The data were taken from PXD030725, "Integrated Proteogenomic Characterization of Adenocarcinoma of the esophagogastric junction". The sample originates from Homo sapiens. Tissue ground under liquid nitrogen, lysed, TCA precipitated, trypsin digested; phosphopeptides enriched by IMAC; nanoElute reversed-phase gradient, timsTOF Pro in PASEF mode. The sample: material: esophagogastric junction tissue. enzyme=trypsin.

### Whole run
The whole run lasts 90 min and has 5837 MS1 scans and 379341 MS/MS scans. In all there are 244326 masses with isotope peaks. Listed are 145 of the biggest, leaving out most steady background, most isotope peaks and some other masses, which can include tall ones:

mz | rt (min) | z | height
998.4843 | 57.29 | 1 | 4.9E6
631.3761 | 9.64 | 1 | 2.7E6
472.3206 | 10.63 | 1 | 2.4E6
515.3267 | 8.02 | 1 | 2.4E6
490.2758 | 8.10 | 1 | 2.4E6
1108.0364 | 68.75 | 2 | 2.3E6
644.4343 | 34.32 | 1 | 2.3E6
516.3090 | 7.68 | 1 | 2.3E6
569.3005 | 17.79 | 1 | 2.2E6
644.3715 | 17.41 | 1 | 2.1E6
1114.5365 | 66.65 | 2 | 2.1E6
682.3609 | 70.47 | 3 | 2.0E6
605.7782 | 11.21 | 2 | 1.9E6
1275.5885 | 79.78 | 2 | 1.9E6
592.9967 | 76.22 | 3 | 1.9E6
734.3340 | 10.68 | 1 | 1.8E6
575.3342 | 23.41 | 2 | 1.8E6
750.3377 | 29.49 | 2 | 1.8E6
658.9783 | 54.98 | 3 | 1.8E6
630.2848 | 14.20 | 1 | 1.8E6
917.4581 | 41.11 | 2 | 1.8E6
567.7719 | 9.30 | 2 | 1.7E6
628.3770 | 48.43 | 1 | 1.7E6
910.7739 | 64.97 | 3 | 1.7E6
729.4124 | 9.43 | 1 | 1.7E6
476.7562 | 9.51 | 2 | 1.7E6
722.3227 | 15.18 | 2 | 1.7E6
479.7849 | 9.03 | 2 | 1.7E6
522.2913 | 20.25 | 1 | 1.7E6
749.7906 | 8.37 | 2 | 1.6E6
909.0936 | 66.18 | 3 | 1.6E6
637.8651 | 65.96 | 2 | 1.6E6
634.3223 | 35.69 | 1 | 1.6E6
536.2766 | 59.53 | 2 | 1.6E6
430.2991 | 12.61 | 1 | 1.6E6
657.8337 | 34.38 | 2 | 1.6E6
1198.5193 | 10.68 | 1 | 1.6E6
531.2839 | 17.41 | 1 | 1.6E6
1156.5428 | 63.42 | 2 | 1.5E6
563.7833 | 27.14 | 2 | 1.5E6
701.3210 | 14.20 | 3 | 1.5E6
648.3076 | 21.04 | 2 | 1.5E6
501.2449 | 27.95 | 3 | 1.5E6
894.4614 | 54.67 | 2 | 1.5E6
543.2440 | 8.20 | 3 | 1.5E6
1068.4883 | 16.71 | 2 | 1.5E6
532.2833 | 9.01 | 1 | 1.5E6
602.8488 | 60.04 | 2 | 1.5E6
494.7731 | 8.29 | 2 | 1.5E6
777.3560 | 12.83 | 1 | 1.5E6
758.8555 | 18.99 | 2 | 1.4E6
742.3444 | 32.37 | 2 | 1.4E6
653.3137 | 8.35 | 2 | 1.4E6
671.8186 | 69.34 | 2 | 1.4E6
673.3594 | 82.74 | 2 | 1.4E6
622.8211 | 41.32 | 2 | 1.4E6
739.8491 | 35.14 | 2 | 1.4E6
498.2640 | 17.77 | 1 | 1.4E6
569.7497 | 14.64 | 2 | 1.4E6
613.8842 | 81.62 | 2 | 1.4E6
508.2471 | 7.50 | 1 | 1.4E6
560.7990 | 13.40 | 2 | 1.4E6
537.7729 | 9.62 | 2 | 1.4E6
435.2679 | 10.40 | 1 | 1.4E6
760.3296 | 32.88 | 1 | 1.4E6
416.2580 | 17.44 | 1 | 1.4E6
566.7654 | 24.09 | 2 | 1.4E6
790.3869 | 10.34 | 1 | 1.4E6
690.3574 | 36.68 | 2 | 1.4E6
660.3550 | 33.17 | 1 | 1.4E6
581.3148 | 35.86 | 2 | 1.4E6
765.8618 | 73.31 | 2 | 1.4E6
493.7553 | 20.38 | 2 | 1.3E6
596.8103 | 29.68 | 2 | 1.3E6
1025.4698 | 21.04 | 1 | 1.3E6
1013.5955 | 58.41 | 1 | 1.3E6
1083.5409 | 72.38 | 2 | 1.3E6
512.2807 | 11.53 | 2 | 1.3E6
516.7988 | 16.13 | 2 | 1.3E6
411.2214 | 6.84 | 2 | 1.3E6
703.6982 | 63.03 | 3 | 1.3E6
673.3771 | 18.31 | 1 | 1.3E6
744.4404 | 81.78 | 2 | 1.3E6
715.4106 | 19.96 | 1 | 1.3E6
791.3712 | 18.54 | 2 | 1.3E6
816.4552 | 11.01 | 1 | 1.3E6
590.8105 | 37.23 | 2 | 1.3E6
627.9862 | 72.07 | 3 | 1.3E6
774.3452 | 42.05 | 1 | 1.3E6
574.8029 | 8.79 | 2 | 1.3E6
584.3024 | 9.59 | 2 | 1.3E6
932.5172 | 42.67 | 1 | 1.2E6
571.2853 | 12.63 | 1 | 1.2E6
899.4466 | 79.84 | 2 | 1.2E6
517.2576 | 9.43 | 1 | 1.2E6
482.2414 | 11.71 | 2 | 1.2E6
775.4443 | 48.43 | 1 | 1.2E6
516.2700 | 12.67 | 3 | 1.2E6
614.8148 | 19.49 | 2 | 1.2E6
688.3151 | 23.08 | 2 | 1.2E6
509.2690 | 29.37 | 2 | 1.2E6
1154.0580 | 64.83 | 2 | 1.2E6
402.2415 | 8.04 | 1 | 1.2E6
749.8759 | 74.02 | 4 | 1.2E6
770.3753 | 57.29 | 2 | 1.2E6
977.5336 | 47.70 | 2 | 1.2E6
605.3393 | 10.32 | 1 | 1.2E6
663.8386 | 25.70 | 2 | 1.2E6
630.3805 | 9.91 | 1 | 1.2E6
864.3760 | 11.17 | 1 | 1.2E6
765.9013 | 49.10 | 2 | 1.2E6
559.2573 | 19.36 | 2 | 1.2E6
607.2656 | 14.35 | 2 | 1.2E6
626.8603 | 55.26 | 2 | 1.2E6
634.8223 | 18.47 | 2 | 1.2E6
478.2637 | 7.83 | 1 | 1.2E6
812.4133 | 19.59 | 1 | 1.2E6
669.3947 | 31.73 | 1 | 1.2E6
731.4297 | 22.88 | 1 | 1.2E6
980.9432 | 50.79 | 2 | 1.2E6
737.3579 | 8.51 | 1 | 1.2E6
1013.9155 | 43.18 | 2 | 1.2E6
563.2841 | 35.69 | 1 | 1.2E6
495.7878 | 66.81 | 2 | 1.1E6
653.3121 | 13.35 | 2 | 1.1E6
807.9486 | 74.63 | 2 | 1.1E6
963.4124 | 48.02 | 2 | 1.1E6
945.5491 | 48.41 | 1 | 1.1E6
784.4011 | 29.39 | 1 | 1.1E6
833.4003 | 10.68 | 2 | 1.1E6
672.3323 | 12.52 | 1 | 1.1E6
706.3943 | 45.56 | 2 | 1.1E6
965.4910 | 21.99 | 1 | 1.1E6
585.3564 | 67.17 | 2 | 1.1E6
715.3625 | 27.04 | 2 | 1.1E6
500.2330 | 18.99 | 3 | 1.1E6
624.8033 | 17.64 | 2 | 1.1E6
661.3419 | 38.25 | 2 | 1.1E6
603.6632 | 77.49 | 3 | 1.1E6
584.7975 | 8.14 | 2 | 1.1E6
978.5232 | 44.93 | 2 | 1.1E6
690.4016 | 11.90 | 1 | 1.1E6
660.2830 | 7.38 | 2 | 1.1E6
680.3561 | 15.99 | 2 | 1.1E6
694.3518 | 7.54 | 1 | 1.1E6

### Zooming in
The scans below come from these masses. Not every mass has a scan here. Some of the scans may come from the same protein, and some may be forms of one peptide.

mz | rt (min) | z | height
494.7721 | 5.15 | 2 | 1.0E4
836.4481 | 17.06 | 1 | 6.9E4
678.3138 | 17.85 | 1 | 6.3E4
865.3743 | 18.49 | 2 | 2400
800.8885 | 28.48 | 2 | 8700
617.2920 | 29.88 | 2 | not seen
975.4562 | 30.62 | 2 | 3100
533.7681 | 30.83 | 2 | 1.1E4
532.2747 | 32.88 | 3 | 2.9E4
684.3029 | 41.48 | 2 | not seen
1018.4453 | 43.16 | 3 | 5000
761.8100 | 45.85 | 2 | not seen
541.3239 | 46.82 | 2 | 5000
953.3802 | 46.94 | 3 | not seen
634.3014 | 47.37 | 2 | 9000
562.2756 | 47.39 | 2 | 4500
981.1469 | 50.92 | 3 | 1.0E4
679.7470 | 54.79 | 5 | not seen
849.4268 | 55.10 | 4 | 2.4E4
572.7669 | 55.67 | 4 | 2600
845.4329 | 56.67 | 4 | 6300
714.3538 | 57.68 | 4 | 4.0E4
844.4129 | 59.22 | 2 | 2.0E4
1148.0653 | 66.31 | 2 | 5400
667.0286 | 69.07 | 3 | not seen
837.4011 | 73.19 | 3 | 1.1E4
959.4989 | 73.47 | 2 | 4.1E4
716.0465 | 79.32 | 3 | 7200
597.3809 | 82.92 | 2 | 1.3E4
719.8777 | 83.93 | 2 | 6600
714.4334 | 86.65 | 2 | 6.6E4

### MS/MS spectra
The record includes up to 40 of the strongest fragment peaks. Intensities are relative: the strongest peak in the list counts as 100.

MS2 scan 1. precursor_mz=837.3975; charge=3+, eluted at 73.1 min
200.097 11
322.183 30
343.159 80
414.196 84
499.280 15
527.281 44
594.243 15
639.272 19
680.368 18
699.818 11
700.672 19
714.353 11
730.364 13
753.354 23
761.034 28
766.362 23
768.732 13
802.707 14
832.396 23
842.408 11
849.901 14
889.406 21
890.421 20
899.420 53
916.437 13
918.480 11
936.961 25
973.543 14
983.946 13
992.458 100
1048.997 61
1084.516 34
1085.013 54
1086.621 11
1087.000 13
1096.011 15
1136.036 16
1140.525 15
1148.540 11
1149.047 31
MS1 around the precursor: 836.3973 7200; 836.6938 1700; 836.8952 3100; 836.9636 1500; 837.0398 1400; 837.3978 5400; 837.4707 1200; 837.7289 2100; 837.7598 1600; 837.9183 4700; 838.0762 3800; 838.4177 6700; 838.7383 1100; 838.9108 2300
Interpreted peaks: {"322.18": "y2+", "639.27": "y5+", "889.41": "y7+", "899.42": "y15++", "992.46": "y16++", "1049.00": "y17++", "1084.52": "y18++", "1148.54": "y19++", "343.16": "b3+", "414.20": "b4+", "527.28": "b5+", "890.42": "y15-H2O++", "983.95": "y16-NH3++", "1085.01": "y18++ M+1"}
Sequence: DVQALWTNDHALAWHLSDDFR
Chance of being right: 0.90
Other possibilities: none
Source protein: Sushi domain-containing protein 2 (SUSD2, Q9UGT4)

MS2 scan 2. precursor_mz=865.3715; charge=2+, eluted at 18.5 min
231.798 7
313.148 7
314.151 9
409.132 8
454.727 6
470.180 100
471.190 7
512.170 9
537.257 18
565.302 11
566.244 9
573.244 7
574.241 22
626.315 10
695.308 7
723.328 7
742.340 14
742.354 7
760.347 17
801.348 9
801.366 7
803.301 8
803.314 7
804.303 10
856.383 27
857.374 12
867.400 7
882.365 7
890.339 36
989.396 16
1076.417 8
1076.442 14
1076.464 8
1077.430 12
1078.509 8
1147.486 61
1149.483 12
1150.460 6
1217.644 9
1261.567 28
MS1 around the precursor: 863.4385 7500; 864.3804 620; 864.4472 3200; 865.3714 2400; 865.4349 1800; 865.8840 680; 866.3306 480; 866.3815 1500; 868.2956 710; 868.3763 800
Interpreted peaks: {"803.31": "y6+", "890.34": "y7+", "989.40": "y8+", "1076.44": "y9+", "1147.49": "y10+", "574.24": "y10++", "695.31": "y12++", "470.18": "b4+", "566.24": "b5-NH3+", "723.33": "b7-H2O+", "313.15": "a3+", "856.38": "parent-H2O++"}
Sequence: [Delta:H(2)C(2)]-EGQEIASVSDDHTC[Carbamidomethyl]R
Chance of being right: 0.85
Other possibilities: none
Source protein: Nucleoporin Nup37 (NUP37, Q8NFH4)

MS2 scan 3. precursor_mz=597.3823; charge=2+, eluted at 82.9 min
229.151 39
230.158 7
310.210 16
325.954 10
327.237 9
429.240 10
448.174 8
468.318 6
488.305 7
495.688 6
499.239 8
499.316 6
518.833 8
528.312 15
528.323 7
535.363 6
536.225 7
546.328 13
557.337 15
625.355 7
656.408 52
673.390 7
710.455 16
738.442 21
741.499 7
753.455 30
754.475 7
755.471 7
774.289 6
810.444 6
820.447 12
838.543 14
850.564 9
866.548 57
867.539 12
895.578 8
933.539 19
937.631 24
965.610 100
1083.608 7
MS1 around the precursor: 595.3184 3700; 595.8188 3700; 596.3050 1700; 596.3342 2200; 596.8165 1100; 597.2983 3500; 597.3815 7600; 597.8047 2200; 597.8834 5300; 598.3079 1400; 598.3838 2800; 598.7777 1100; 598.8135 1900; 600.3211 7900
Interpreted peaks: {"229.15": "y2+", "557.34": "b5+", "656.41": "b6+", "753.46": "b7+", "866.55": "b8+", "965.61": "b9+", "310.21": "y3-H2O+", "838.54": "a8+", "528.31": "internal PAFLV"}
Sequence: KPAFLVPIVPL
Chance of being right: 0.99
Other possibilities: none
Source protein: Plasminogen receptor (KT) (PLGRKT, Q9HBL7)

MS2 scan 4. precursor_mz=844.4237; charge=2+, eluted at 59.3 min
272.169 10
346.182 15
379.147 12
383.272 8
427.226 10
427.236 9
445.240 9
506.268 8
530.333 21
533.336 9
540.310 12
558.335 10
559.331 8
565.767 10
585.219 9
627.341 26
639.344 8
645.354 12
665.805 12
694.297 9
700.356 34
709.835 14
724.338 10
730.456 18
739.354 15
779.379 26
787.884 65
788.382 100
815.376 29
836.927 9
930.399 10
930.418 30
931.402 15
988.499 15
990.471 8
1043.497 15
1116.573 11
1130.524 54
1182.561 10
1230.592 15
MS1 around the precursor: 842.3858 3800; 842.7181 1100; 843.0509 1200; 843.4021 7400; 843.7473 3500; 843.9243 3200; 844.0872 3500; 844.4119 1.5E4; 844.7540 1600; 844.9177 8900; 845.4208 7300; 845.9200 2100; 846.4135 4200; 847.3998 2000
Interpreted peaks: {"272.17": "y2+", "506.27": "y4+", "700.36": "y6+", "815.38": "y7+", "930.40": "y8+", "1043.50": "y9+", "1130.52": "y10+", "565.77": "y10++", "739.35": "y13++", "787.88": "y14++", "558.34": "b5+", "645.35": "b6+", "988.50": "b9+", "1182.56": "b11+", "779.38": "y14-NH3++", "540.31": "b5-H2O+", "627.34": "b6-H2O+", "530.33": "a5+", "788.38": "y14++ M+1"}
Sequence: IPFTVSLDN[Deamidated]GHSFPR
Chance of being right: 0.99
Other possibilities: none
Source protein: Sushi domain-containing protein 2 (SUSD2, Q9UGT4)

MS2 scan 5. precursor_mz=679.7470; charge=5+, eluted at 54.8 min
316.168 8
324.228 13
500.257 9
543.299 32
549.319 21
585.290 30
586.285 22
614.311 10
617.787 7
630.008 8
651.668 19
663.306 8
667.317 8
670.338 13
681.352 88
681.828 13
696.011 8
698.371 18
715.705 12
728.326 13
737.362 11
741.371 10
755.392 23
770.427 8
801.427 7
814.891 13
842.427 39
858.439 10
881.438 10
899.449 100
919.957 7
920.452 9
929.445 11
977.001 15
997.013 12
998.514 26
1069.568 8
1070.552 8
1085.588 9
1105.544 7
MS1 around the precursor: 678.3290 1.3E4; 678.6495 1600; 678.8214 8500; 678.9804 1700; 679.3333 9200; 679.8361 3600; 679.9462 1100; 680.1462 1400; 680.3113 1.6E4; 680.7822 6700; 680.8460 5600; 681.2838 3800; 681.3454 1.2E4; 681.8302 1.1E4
Interpreted peaks: {"585.29": "y4+", "698.37": "y5+", "755.39": "y6+", "842.43": "y7+", "899.45": "y8+", "998.51": "y9+", "1069.57": "y10+", "858.44": "y24+++", "814.89": "b14++", "919.96": "b16++", "681.35": "y5-NH3+", "881.44": "y8-H2O+", "1105.54": "b20-NH3++", "324.23": "internal PIL", "920.45": "b16++ M+1"}
Sequence: M[Oxidation]ASQFQIHHLGHPQPILMGSVAVGSGLSWHR
Chance of being right: 0.85
Other possibilities: MASQFQIHHLGHPQPILM[Oxidation]GSVAVGSGLSWHR [0.05]
These differ only in where the modification sits.
Source protein: Nucleoporin Nup37 (NUP37, Q8NFH4)

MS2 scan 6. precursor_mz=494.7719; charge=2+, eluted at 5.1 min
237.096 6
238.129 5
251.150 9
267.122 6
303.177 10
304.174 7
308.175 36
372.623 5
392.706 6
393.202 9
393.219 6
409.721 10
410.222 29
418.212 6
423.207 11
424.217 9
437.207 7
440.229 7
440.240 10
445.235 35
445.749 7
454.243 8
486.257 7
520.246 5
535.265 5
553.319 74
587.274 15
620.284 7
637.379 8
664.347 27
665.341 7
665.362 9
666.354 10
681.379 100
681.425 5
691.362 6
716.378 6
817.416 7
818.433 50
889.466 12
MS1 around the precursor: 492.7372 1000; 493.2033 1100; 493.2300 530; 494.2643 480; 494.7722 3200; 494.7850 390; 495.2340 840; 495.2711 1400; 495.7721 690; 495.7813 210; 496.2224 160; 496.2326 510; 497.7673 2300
Interpreted peaks: {"303.18": "y2+", "440.24": "y3+", "553.32": "y4+", "681.38": "y5+", "818.43": "y6+", "409.72": "y6++", "889.47": "y7+", "445.24": "y7++", "308.18": "b3+", "423.21": "y3-NH3+", "664.35": "y5-NH3+", "418.21": "b4-H2O+", "486.26": "parent-NH3++", "251.15": "internal LH"}
Sequence: VAHQLHQR
Chance of being right: 0.99
Other possibilities: none
Source protein: Sushi domain-containing protein 2 (SUSD2, Q9UGT4)

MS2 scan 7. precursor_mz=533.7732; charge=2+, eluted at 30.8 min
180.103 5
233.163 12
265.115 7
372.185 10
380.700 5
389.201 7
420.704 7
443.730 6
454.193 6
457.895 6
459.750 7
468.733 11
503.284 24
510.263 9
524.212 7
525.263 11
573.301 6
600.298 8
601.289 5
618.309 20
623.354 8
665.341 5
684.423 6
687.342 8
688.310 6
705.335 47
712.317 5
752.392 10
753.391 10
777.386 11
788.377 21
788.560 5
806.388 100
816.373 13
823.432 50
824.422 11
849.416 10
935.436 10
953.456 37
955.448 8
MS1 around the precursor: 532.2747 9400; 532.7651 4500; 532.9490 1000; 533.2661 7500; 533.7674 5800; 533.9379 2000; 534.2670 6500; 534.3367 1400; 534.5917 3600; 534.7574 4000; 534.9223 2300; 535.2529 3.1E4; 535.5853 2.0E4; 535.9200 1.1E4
Interpreted peaks: {"503.28": "y4+", "618.31": "y5+", "705.34": "y6+", "806.39": "y7+", "953.46": "y8+", "372.19": "y3-H2O+", "600.30": "y5-H2O+", "688.31": "y6-NH3+", "788.38": "b7-NH3+", "233.16": "a2+", "525.26": "parent-NH3++"}
Sequence: LFTSDLQDK
Chance of being right: 0.99
Other possibilities: none
Source protein: Nucleoporin Nup37 (NUP37, Q8NFH4)

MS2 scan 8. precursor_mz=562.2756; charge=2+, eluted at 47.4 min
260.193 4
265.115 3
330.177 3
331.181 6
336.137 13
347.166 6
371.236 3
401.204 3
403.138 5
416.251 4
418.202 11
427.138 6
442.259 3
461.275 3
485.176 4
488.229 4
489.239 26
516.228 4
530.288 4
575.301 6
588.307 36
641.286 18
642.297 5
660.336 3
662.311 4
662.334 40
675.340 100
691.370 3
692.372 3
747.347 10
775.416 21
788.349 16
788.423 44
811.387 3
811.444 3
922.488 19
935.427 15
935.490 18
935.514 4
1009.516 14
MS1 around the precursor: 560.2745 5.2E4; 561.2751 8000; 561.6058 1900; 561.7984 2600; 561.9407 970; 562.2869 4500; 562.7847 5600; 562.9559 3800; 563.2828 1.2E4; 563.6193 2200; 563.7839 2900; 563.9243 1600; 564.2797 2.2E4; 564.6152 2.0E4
Interpreted peaks: {"347.17": "y3+", "418.20": "y4+", "489.24": "y5+", "588.31": "y6+", "675.34": "y7+", "788.42": "y8+", "935.49": "y9+", "336.14": "b3+"}
Sequence: GMFLSVAAGDR
Chance of being right: 0.99
Other possibilities: none
Source protein: Sushi domain-containing protein 2 (SUSD2, Q9UGT4)

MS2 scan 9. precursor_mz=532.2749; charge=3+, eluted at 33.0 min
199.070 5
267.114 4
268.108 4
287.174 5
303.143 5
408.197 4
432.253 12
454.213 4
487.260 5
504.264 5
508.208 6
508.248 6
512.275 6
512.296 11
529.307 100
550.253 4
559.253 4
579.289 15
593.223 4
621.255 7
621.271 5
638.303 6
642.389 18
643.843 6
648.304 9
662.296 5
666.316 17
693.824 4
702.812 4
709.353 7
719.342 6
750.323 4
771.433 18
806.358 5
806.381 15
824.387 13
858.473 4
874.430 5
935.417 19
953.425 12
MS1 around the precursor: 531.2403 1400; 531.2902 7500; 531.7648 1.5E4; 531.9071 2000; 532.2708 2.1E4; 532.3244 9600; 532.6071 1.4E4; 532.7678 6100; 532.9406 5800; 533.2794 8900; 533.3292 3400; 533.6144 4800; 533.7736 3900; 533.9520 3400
Interpreted peaks: {"432.25": "y4+", "529.31": "y5+", "642.39": "y6+", "771.43": "y7+", "858.47": "y8+", "508.25": "b4+", "579.29": "b5+", "666.32": "b6+", "824.39": "b8+", "953.43": "b9+", "512.28": "y5-NH3+", "648.30": "b6-H2O+", "719.34": "b7-H2O+", "806.38": "b8-H2O+", "935.42": "b9-H2O+"}
Sequence: EHQLASASELPLGSR
Chance of being right: 0.99
Other possibilities: none
Source protein: Protein ZNRD2 (ZNRD2, O60232)

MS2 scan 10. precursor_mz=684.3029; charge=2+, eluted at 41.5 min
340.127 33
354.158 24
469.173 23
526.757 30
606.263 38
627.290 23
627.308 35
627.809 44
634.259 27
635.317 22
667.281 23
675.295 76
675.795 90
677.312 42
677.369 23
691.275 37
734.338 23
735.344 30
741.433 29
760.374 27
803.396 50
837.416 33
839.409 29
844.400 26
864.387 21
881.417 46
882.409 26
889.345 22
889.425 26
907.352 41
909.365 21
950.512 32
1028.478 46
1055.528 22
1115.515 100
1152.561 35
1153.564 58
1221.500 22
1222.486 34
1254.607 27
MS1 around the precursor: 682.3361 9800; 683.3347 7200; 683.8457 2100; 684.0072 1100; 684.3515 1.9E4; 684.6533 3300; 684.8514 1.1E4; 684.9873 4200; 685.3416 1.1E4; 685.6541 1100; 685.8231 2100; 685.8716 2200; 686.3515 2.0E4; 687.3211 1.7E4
Interpreted peaks: {"677.31": "y5+", "734.34": "y6+", "881.42": "y7+", "1028.48": "y8+", "1115.52": "y9+", "340.13": "b3+", "634.26": "b5+", "691.28": "b6+", "907.35": "b8+", "1221.50": "b10+", "864.39": "y7-NH3+", "469.17": "b4-H2O+", "889.35": "b8-H2O+", "606.26": "a5+", "675.30": "parent-H2O++", "675.80": "parent-NH3++"}
Sequence: DHSFFGSEWQK
Chance of being right: 0.99
Other possibilities: none
Source protein: Src kinase-associated phosphoprotein 1 (SKAP1, Q86WV1)

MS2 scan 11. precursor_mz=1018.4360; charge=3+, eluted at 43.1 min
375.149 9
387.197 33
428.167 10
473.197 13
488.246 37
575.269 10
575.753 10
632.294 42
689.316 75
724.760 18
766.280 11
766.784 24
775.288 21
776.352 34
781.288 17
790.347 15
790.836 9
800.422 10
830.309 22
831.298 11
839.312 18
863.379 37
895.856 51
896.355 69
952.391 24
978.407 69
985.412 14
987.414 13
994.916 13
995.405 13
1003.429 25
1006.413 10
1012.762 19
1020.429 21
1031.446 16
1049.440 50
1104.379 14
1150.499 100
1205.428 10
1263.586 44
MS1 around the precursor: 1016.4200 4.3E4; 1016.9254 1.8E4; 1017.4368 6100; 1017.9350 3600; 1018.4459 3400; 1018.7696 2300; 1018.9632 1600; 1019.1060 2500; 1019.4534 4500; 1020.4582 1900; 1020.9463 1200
Interpreted peaks: {"387.20": "y3+", "488.25": "y4+", "575.27": "y5+", "632.29": "y6+", "689.32": "y7+", "776.35": "y8+", "863.38": "y9+", "978.41": "y10+", "1049.44": "y11+", "1150.50": "y12+", "575.75": "y12++", "1263.59": "y13+", "781.29": "b7+", "1104.38": "b9+", "1205.43": "b10+", "1031.45": "y11-H2O+", "1012.76": "parent-NH3+++", "375.15": "internal TADS"}
Sequence: YGSGQQC[Carbamidomethyl]C[Carbamidomethyl]YTADGTQLLTADSSGGSTPDR
Chance of being right: 0.99
Other possibilities: none
Source protein: Sushi domain-containing protein 2 (SUSD2, Q9UGT4)

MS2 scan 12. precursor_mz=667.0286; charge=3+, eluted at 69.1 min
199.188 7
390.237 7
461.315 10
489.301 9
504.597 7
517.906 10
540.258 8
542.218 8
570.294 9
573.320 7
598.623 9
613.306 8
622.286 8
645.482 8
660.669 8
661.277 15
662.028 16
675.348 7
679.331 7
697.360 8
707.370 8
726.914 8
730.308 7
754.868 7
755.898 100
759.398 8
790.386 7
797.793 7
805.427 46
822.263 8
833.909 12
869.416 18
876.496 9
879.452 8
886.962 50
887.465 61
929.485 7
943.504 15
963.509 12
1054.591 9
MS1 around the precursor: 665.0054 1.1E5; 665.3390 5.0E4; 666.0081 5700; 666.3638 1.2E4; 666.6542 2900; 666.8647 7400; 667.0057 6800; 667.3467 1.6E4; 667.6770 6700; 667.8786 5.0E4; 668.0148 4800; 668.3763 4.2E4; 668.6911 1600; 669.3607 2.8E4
Interpreted peaks: {"963.51": "y8+", "707.37": "y12++", "755.90": "y13++", "805.43": "y14++", "886.96": "y15++", "943.50": "y16++", "390.24": "b3+", "489.30": "b4+", "887.47": "y15++ M+1"}
Sequence: LLYVPELAHSPLYIQDK
Chance of being right: 0.90
Other possibilities: none
Source protein: GPI-anchor transamidase component PIGS (PIGS, Q96S52)

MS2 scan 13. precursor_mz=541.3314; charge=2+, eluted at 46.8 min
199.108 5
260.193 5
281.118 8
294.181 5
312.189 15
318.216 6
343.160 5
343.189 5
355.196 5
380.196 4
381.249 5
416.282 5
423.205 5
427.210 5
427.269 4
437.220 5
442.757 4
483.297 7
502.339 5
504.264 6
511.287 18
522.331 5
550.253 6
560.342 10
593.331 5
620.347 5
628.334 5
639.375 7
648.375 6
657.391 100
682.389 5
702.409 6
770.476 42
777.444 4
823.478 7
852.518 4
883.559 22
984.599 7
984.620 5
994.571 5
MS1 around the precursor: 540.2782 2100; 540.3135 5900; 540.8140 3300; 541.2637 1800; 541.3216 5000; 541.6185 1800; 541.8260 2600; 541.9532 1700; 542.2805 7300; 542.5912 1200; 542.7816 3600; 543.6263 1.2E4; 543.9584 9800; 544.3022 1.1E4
Interpreted peaks: {"260.19": "y2+", "416.28": "y4+", "560.34": "y6+", "657.39": "y7+", "770.48": "y8+", "883.56": "y9+", "984.60": "y10+", "199.11": "b2+", "312.19": "b3+", "522.33": "b5+", "639.38": "y7-H2O+", "294.18": "b3-H2O+", "648.38": "b7-H2O+", "355.20": "internal LPGS", "381.25": "internal ILPG", "511.29": "internal PGSVGI"}
Sequence: PTILPGSVGIK
Chance of being right: 0.99
Other possibilities: none
Source protein: Src kinase-associated phosphoprotein 1 (SKAP1, Q86WV1)

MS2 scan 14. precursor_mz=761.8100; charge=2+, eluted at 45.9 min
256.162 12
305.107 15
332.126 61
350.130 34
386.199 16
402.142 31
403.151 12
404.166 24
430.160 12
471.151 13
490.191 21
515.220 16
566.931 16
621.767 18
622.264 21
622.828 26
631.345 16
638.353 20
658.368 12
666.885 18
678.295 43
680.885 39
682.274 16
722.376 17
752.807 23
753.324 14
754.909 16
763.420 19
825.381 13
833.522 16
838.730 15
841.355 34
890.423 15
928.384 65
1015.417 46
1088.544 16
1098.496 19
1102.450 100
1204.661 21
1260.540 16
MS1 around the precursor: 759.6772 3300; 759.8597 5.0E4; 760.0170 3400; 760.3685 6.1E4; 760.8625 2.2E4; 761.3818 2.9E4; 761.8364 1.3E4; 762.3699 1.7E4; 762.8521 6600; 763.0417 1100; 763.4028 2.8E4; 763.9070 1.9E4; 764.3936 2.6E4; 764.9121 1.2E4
Interpreted peaks: {"402.14": "y3+", "515.22": "y4+", "678.30": "y5+", "841.36": "y6+", "928.38": "y7+", "1015.42": "y8+", "1102.45": "y9+", "1260.54": "y11+", "350.13": "b3+", "682.27": "b7+", "621.77": "y11-H2O++", "332.13": "b3-H2O+", "490.19": "b5-H2O+", "752.81": "parent-H2O++", "622.26": "y11-H2O++ M+1"}
Sequence: FDSASSSYYLDMH
Chance of being right: 0.99
Other possibilities: none
Source protein: GPI-anchor transamidase component PIGS (PIGS, Q96S52)

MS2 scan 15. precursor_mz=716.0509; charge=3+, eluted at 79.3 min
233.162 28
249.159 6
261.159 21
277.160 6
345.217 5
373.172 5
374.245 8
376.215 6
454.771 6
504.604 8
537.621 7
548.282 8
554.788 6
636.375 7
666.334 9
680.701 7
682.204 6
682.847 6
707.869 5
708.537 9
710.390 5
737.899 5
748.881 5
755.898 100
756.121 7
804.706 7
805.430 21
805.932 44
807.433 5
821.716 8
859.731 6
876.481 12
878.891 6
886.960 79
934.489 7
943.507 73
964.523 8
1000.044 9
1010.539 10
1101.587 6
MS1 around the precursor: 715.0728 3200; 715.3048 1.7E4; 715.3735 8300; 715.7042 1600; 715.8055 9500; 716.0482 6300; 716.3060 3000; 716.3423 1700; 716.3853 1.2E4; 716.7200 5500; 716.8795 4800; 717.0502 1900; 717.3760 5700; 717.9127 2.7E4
Compared with scan 12, this peptide measures about 147.07 Da heavier. Shared peaks include scan 12's y13++, y14++, y15++ and y16++. Moved by the same mass: that scan's b4+ to 636.38 (b5+ here).
Interpreted peaks: {"876.48": "y7+", "755.90": "y13++", "805.43": "y14++", "886.96": "y15++", "943.51": "y16++", "1000.04": "y17++", "261.16": "b2+", "374.25": "b3+", "636.38": "b5+", "373.17": "y3-NH3+", "934.49": "b16-NH3++", "233.16": "a2+", "710.39": "parent-NH3+++", "548.28": "internal PELAH"}
Sequence: FLLYVPELAHSPLYIQDK
Chance of being right: 0.90
Other possibilities: none
Source protein: GPI-anchor transamidase component PIGS (PIGS, Q96S52)

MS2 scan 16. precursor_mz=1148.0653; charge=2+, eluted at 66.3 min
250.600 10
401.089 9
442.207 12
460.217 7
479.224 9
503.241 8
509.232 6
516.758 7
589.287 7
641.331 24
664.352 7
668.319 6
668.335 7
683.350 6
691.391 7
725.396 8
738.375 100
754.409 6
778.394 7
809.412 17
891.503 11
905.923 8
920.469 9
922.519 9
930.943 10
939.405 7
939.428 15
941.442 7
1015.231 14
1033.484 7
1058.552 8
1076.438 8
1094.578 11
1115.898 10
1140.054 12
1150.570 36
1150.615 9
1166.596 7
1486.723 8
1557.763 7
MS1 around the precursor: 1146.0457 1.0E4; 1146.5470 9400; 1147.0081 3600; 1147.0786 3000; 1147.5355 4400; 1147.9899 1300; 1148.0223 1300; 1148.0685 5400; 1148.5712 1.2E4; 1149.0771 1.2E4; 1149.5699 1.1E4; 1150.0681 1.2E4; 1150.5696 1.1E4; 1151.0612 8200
Interpreted peaks: no ion series assigned
Sequence: no peptide assigned

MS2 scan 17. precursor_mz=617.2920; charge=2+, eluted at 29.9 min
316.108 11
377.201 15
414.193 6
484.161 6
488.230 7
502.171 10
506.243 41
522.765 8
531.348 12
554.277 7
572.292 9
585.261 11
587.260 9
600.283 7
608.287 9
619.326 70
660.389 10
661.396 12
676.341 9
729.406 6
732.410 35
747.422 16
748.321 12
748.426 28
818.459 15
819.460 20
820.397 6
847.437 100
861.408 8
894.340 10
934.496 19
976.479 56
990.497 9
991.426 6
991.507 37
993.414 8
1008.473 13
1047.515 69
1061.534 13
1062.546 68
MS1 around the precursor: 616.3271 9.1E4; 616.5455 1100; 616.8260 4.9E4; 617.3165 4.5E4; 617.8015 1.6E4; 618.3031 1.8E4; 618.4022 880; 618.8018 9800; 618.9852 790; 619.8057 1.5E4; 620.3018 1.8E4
Interpreted peaks: {"377.20": "y3+", "506.24": "y4+", "619.33": "y5+", "732.41": "y6+", "847.44": "y7+", "976.48": "y8+", "1047.52": "y9+", "502.17": "b5+", "488.23": "y4-H2O+", "484.16": "b5-H2O+", "608.29": "parent-H2O++"}
Sequence: GEAEDILETEK
Chance of being right: 0.99
Other possibilities: none
Source protein: Plasminogen receptor (KT) (PLGRKT, Q9HBL7)
Another precursor seems to contribute: AVAGDASESALLK (2+, m/z 616.33): b5+ 414.19, y5+ 531.35, y6+ 660.39, y7+ 747.42, y8+ 818.46

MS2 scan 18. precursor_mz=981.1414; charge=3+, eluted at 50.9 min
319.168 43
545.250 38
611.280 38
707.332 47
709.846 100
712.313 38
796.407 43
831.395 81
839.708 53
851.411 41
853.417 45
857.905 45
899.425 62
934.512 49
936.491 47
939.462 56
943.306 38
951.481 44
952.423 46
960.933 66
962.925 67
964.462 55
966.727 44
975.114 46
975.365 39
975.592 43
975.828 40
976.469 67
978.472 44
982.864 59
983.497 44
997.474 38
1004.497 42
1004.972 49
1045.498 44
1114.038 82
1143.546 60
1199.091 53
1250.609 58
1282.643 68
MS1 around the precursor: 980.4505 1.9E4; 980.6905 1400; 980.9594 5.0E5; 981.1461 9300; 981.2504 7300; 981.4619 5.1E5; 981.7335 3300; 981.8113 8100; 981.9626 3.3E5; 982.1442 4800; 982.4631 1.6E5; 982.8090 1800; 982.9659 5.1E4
Interpreted peaks: {"319.17": "y3+", "611.28": "y5+", "934.51": "y8+", "851.41": "y15++", "1045.50": "y19++", "1114.04": "y20++", "1199.09": "y22++", "545.25": "b5+", "951.48": "b9+", "831.40": "b16++", "960.93": "b18++", "707.33": "y6-NH3+", "1004.50": "y9-NH3+", "952.42": "b18-NH3++"}
Sequence: DSIQTLGHVDSSGQVHC[Carbamidomethyl]VSPLLYESGR
Chance of being right: 0.90
Other possibilities: none
Source protein: Sushi domain-containing protein 2 (SUSD2, Q9UGT4)

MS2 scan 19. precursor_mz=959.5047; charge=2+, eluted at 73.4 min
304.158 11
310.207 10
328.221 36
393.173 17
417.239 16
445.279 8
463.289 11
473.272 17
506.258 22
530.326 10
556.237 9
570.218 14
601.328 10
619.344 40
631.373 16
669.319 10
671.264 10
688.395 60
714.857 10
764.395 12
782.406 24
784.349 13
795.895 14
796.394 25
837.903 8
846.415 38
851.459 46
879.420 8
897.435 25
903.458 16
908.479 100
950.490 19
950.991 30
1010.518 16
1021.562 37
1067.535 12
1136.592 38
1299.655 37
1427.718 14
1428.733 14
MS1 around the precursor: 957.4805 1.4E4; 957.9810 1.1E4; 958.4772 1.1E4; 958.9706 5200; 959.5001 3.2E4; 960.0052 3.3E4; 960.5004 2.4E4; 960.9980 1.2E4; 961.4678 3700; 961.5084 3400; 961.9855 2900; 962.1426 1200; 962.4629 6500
Interpreted peaks: {"304.16": "y2+", "417.24": "y3+", "530.33": "y4+", "631.37": "y5+", "688.40": "y6+", "851.46": "y7+", "908.48": "y8+", "1021.56": "y9+", "1136.59": "y10+", "1299.66": "y11+", "1427.72": "y12+", "795.90": "y13++", "846.42": "y14++", "328.22": "b3+", "619.34": "b5+", "782.41": "b6+", "897.44": "b7+", "1010.52": "b8+", "1067.54": "b9+", "837.90": "y14-NH3++", "310.21": "b3-H2O+", "473.27": "b4-H2O+", "601.33": "b5-H2O+", "764.40": "b6-H2O+", "879.42": "b7-H2O+", "950.49": "parent-H2O++", "950.99": "parent-NH3++", "393.17": "internal TYQ", "506.26": "internal LTYQ", "556.24": "internal TYQY", "570.22": "internal YQYD", "796.39": "y13++ M+1", "1428.73": "y12+ M+1"}
Sequence: ILTYQYDLGYGTLLER
Chance of being right: 0.99
Other possibilities: none
Source protein: Plasminogen receptor (KT) (PLGRKT, Q9HBL7)

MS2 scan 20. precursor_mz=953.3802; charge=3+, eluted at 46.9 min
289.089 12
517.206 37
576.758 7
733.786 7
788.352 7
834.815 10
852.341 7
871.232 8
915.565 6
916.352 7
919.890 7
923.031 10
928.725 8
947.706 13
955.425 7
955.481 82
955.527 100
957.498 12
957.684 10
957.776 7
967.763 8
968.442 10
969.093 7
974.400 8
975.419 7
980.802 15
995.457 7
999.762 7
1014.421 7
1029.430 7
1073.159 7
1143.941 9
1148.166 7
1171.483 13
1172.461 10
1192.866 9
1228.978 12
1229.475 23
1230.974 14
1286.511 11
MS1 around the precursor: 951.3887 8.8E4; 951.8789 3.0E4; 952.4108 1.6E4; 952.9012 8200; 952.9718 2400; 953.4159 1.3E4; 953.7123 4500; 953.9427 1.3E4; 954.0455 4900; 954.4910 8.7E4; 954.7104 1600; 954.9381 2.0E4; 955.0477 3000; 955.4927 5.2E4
Interpreted peaks: {"1014.42": "y17++", "1171.48": "y20++", "1228.98": "y21++", "517.21": "b5+", "852.34": "y6-H2O+", "947.71": "parent-NH3+++", "1229.48": "y21++ M+1"}
Sequence: C[Carbamidomethyl]GALDGPC[Carbamidomethyl]SC[Carbamidomethyl]HPTC[Carbamidomethyl]SGLGTC[Carbamidomethyl]C[Carbamidomethyl]LDFR
Chance of being right: 0.60
Other possibilities: none
Source protein: Sushi domain-containing protein 2 (SUSD2, Q9UGT4), if the peptide is right

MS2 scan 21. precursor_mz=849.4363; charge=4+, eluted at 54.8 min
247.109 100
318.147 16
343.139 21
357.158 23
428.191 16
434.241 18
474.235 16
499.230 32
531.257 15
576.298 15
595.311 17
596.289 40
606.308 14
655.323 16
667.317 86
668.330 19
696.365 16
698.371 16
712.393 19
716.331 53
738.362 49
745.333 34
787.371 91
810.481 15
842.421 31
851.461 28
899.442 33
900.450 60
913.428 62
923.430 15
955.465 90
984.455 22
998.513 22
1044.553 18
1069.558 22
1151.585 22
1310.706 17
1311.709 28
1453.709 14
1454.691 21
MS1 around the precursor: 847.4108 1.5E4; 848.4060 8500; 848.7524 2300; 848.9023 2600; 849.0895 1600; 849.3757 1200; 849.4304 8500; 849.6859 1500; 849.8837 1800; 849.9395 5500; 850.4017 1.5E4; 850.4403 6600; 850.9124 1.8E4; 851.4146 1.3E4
Interpreted peaks: {"698.37": "y5+", "842.42": "y7+", "899.44": "y8+", "998.51": "y9+", "1069.56": "y10+", "738.36": "y6-NH3+", "1151.59": "y11-NH3+", "576.30": "y11-NH3++"}
Sequence: MASQFQIHHLGHPQPILM[Oxidation]GSVAVGSGLSWHR
Chance of being right: 0.50
Other possibilities: M[Oxidation]ASQFQIHHLGHPQPILMGSVAVGSGLSWHR [0.10]
These differ only in where the modification sits.
Source protein: Nucleoporin Nup37 (NUP37, Q8NFH4), if the peptide is right

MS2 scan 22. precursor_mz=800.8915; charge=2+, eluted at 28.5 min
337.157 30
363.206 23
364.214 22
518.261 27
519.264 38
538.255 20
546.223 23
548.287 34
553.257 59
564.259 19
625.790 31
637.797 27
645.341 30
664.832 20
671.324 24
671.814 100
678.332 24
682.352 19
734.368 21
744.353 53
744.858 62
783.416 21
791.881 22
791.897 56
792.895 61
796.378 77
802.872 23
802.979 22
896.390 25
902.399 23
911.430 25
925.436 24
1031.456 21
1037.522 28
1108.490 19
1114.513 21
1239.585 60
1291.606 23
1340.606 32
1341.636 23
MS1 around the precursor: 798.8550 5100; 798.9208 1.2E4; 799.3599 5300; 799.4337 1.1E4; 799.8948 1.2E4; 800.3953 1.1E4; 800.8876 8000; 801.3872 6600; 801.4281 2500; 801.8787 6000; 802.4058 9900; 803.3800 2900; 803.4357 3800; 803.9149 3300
Against scan 7, this peptide measures about 534.24 Da heavier. Shifted by that mass: that scan's y4+ to 1037.52 (y8+ here), y6+ to 1239.59 (y10+ here), y7+ to 1340.61 (y11+ here).
Interpreted peaks: {"553.26": "y4+", "796.38": "y6+", "1037.52": "y8+", "519.26": "y8++", "1239.59": "y10+", "1340.61": "y11+", "744.35": "y12++", "564.26": "b5+", "1291.61": "b11+", "637.80": "b11-NH3++", "791.90": "parent-H2O++", "744.86": "y12++ M+1"}
Sequence: LFTSDLQDKNEYK
Chance of being right: 0.99
Other possibilities: none
Source protein: Nucleoporin Nup37 (NUP37, Q8NFH4)

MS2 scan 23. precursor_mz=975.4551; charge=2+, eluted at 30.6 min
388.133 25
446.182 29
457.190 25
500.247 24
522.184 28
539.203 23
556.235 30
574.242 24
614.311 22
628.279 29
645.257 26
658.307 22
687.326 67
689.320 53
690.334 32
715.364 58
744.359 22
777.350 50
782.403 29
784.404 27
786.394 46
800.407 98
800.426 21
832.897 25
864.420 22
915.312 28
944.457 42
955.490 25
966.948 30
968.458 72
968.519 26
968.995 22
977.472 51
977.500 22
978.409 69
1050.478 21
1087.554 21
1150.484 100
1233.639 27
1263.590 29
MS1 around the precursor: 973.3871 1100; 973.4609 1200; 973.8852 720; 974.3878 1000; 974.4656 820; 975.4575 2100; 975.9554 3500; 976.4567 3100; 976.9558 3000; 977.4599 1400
Relative to scan 11, the neutral mass is about 1103.39 Da lighter. Recurring here: scan 11's y7+, y10+, y12+ and y13+.
Interpreted peaks: {"689.32": "y7+", "978.41": "y10+", "1150.48": "y12+", "1263.59": "y13+", "446.18": "b5+", "574.24": "b6+", "687.33": "b7+", "800.41": "b8+", "744.36": "y15-NH3++", "556.24": "b6-H2O+", "782.40": "b8-H2O+", "955.49": "b10-NH3+", "966.95": "parent-NH3++"}
Sequence: TADGTQLLTADSSGGSTPDR
Chance of being right: 0.90
Other possibilities: none
Source protein: Sushi domain-containing protein 2 (SUSD2, Q9UGT4)

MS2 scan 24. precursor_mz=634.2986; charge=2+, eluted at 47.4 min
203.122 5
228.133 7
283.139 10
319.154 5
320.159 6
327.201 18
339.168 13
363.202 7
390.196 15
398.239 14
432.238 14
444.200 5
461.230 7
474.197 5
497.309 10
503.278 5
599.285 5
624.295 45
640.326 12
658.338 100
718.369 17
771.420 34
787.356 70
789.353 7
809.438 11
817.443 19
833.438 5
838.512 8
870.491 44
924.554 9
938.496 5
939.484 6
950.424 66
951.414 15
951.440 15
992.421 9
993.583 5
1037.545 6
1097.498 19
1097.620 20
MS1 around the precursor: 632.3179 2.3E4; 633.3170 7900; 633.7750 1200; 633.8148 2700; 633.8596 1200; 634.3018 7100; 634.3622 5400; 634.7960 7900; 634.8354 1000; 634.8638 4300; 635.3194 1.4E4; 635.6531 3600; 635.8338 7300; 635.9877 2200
Interpreted peaks: {"390.20": "y3+", "461.23": "y4+", "624.30": "y5+", "787.36": "y6+", "950.42": "y7+", "1097.50": "y8+", "444.20": "y4-NH3+", "789.35": "b6-H2O+", "474.20": "internal FYY"}
Sequence: GLFYYYANEK
Chance of being right: 0.99
Other possibilities: none
Source protein: Src kinase-associated phosphoprotein 1 (SKAP1, Q86WV1)

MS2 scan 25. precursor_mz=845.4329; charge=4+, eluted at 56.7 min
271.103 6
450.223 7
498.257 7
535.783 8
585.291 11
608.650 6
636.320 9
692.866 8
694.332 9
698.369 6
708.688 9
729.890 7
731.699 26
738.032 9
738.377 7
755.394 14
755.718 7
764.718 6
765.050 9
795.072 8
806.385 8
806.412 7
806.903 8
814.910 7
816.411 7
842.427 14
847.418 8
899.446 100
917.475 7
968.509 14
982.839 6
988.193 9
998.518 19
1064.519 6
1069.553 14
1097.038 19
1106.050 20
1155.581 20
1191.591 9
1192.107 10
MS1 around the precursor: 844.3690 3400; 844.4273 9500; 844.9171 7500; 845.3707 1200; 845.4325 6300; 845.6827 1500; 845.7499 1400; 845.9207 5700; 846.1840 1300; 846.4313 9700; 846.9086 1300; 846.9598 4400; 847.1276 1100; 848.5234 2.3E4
Compared with scan 5, the neutral mass is about 16.00 Da lighter. Recurring here: scan 5's y4+, y5+, y6+, y7+, y8+, y9+ and y10+. Moved by the same mass, divided by the ion's charge: scan 5's b14++ to 806.90.
Interpreted peaks: {"498.26": "y3+", "585.29": "y4+", "698.37": "y5+", "755.39": "y6+", "842.43": "y7+", "899.45": "y8+", "450.22": "y8++", "998.52": "y9+", "1069.55": "y10+", "806.39": "b7+", "694.33": "b12++", "806.90": "b14++", "968.51": "b17++", "708.69": "b19+++", "1106.05": "b20++", "1155.58": "b21++", "738.38": "y6-NH3+", "1097.04": "b20-H2O++"}
Sequence: MASQFQIHHLGHPQPILMGSVAVGSGLSWHR
Chance of being right: 0.90
Other possibilities: none
Source protein: Nucleoporin Nup37 (NUP37, Q8NFH4)

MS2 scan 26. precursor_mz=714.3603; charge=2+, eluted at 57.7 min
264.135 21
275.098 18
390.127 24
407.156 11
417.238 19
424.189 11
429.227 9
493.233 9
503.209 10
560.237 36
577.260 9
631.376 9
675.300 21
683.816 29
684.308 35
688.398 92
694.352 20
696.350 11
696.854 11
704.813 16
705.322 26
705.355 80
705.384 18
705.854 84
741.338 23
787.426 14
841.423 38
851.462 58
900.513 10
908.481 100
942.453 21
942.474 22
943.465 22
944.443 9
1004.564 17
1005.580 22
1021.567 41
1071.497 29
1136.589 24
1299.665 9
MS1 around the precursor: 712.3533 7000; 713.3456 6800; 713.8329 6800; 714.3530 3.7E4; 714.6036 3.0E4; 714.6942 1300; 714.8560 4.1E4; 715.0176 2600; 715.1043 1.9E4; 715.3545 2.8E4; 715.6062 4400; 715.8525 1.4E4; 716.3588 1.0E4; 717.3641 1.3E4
Compared with scan 19, this peptide measures about 490.29 Da lighter. The peaks in common include that scan's y5+, y6+, y7+, y8+, y9+, y10+ and y11+. Moved by the same mass: that scan's b7+ to 407.16 (b3+ here), b9+ to 577.26 (b5+ here).
Interpreted peaks: {"631.38": "y5+", "688.40": "y6+", "851.46": "y7+", "908.48": "y8+", "1021.57": "y9+", "1136.59": "y10+", "1299.67": "y11+", "407.16": "b3+", "577.26": "b5+", "390.13": "b3-NH3+", "503.21": "b4-NH3+", "560.24": "b5-NH3+", "264.14": "a2+", "705.36": "parent-H2O++", "705.85": "parent-NH3++"}
Sequence: QYDLGYGTLLER
Chance of being right: 0.99
Other possibilities: none
Source protein: Plasminogen receptor (KT) (PLGRKT, Q9HBL7)

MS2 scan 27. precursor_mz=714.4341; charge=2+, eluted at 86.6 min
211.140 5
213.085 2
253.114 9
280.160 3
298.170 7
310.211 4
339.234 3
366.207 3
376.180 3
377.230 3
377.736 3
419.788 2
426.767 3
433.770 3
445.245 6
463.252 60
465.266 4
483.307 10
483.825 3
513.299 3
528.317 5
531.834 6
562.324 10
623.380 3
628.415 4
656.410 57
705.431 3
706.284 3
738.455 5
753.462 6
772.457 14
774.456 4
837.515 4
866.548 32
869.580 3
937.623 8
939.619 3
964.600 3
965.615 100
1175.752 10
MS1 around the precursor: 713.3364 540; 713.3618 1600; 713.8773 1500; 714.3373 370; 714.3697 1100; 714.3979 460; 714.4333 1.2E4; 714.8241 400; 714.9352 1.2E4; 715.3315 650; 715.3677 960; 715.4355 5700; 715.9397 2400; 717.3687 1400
Compared with scan 3, the neutral mass is about 234.10 Da heavier. The peaks in common include scan 3's b6+, b7+, b8+ and b9+. Shifted by that mass: that scan's y2+ to 463.25 (y4+ here).
Interpreted peaks: {"253.11": "y2+", "366.21": "y3+", "463.25": "y4+", "562.32": "y5+", "772.46": "y7+", "656.41": "b6+", "753.46": "b7+", "377.23": "b7++", "866.55": "b8+", "965.62": "b9+", "483.31": "b9++", "531.83": "b10++", "1175.75": "b11+", "445.25": "y4-H2O+", "623.38": "b12-NH3++", "628.42": "a6+", "937.62": "a9+", "705.43": "parent-H2O++", "310.21": "internal LVP", "528.32": "internal PAFLV"}
Sequence: KPAFLVPIVPLSF
Chance of being right: 0.99
Other possibilities: none
Source protein: Plasminogen receptor (KT) (PLGRKT, Q9HBL7)

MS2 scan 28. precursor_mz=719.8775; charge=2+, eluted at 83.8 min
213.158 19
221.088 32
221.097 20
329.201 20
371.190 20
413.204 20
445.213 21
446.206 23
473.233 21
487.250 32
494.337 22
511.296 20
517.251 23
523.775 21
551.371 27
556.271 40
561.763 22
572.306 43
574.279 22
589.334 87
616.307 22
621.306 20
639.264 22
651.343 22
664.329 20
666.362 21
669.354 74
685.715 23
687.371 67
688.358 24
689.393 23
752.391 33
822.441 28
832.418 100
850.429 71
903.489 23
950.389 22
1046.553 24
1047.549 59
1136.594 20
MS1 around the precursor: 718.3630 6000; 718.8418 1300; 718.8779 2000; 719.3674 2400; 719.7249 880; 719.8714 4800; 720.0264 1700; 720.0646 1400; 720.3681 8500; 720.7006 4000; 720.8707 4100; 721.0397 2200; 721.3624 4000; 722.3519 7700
Interpreted peaks: {"589.33": "y5+", "752.39": "y6+", "487.25": "b6+", "574.28": "b7+", "687.37": "b8+", "850.43": "b9+", "1046.55": "b11+", "572.31": "y5-NH3+", "556.27": "b7-H2O+", "669.35": "b8-H2O+", "832.42": "b9-H2O+", "213.16": "internal VL"}
Sequence: LGSSAASLYPVLNF
Chance of being right: 0.90
Other possibilities: none
Source protein: GPI-anchor transamidase component PIGS (PIGS, Q96S52)

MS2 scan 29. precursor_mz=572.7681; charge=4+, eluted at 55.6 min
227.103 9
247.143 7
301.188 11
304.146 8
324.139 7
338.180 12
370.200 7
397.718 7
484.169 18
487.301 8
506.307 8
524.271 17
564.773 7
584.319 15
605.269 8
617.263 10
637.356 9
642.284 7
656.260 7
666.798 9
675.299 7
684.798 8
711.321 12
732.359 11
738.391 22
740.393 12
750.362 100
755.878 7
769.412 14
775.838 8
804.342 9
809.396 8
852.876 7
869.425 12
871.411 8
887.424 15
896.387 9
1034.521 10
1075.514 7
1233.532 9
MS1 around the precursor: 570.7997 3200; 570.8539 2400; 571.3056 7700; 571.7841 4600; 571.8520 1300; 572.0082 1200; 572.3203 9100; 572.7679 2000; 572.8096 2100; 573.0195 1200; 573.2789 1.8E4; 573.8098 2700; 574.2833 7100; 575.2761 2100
Interpreted peaks: {"524.27": "y4+", "750.36": "y6+", "887.42": "y7+", "1233.53": "y9+", "617.26": "y9++", "666.80": "y10++", "775.84": "y12++", "804.34": "y13++", "852.88": "y14++", "896.39": "y15++", "247.14": "b2+", "584.32": "b5+", "738.39": "b7+", "869.43": "b8+", "732.36": "y6-H2O+", "227.10": "internal PE", "338.18": "internal LHS"}
Sequence: FVLHSPGMSVC[Carbamidomethyl]WHPEETFK
Chance of being right: 0.99
Other possibilities: none
Source protein: Nucleoporin Nup37 (NUP37, Q8NFH4)

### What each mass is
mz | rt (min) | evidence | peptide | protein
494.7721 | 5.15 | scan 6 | VAHQLHQR | SUSD2
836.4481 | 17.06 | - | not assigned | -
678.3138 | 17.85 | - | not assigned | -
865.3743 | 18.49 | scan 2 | [Delta:H(2)C(2)]-EGQEIASVSDDHTC[Carbamidomethyl]R | NUP37
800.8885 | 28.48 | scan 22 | LFTSDLQDKNEYK | NUP37
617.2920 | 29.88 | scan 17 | GEAEDILETEK | PLGRKT
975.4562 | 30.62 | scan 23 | TADGTQLLTADSSGGSTPDR | SUSD2
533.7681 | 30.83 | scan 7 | LFTSDLQDK | NUP37
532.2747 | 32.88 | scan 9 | EHQLASASELPLGSR | ZNRD2
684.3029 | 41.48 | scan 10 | DHSFFGSEWQK | SKAP1
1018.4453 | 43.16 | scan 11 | YGSGQQC[Carbamidomethyl]C[Carbamidomethyl]YTADGTQLLTADSSGGSTPDR | SUSD2
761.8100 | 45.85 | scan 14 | FDSASSSYYLDMH | PIGS
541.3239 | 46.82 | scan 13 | PTILPGSVGIK | SKAP1
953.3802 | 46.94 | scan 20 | C[Carbamidomethyl]GALDGPC[Carbamidomethyl]SC[Carbamidomethyl]HPTC[Carbamidomethyl]SGLGTC[Carbamidomethyl]C[Carbamidomethyl]LDFR (uncertain) | SUSD2, if the peptide is right
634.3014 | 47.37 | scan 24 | GLFYYYANEK | SKAP1
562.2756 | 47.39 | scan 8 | GMFLSVAAGDR | SUSD2
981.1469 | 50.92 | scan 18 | DSIQTLGHVDSSGQVHC[Carbamidomethyl]VSPLLYESGR | SUSD2
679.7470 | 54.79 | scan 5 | M[Oxidation]ASQFQIHHLGHPQPILMGSVAVGSGLSWHR (site uncertain) | NUP37
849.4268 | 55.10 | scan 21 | MASQFQIHHLGHPQPILM[Oxidation]GSVAVGSGLSWHR (only a guess) | NUP37, if the peptide is right
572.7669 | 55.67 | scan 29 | FVLHSPGMSVC[Carbamidomethyl]WHPEETFK | NUP37
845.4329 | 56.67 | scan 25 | MASQFQIHHLGHPQPILMGSVAVGSGLSWHR | NUP37
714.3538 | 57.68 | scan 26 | QYDLGYGTLLER | PLGRKT
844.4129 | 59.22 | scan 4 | IPFTVSLDN[Deamidated]GHSFPR | SUSD2
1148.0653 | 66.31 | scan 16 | not assigned | -
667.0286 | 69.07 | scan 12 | LLYVPELAHSPLYIQDK | PIGS
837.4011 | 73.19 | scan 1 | DVQALWTNDHALAWHLSDDFR | SUSD2
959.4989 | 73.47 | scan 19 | ILTYQYDLGYGTLLER | PLGRKT
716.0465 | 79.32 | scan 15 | FLLYVPELAHSPLYIQDK | PIGS
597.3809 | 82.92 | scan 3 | KPAFLVPIVPL | PLGRKT
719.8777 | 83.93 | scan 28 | LGSSAASLYPVLNF | PIGS
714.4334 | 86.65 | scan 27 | KPAFLVPIVPLSF | PLGRKT

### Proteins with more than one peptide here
- Scans 1, 4, 6, 8, 11, 18 and 23: 7 peptides of Sushi domain-containing protein 2 (SUSD2, Q9UGT4). These scans cover residues 99-140, 262-282, 360-388, 548-558 and 707-714 of its 822 residues. Scan 20 may belong here too.
- Scans 2, 5, 7, 22, 25 and 29: 5 peptides of Nucleoporin Nup37 (NUP37, Q8NFH4). These scans cover residues 106-118, 136-150, 162-180 and 276-306 of its 326 residues. Scan 21 may belong here too.
- Scans 3, 17, 19, 26 and 27: 5 peptides of Plasminogen receptor (KT) (PLGRKT, Q9HBL7). These scans cover residues 77-105 and 108-118 of its 147 residues.
- Scans 10, 13 and 24: 3 peptides of Src kinase-associated phosphoprotein 1 (SKAP1, Q86WV1). These scans cover residues 120-130, 138-147 and 249-259 of its 359 residues.
- Scans 12, 14, 15 and 28: 4 peptides of GPI-anchor transamidase component PIGS (PIGS, Q96S52). These scans cover residues 286-298 and 311-341 of its 555 residues.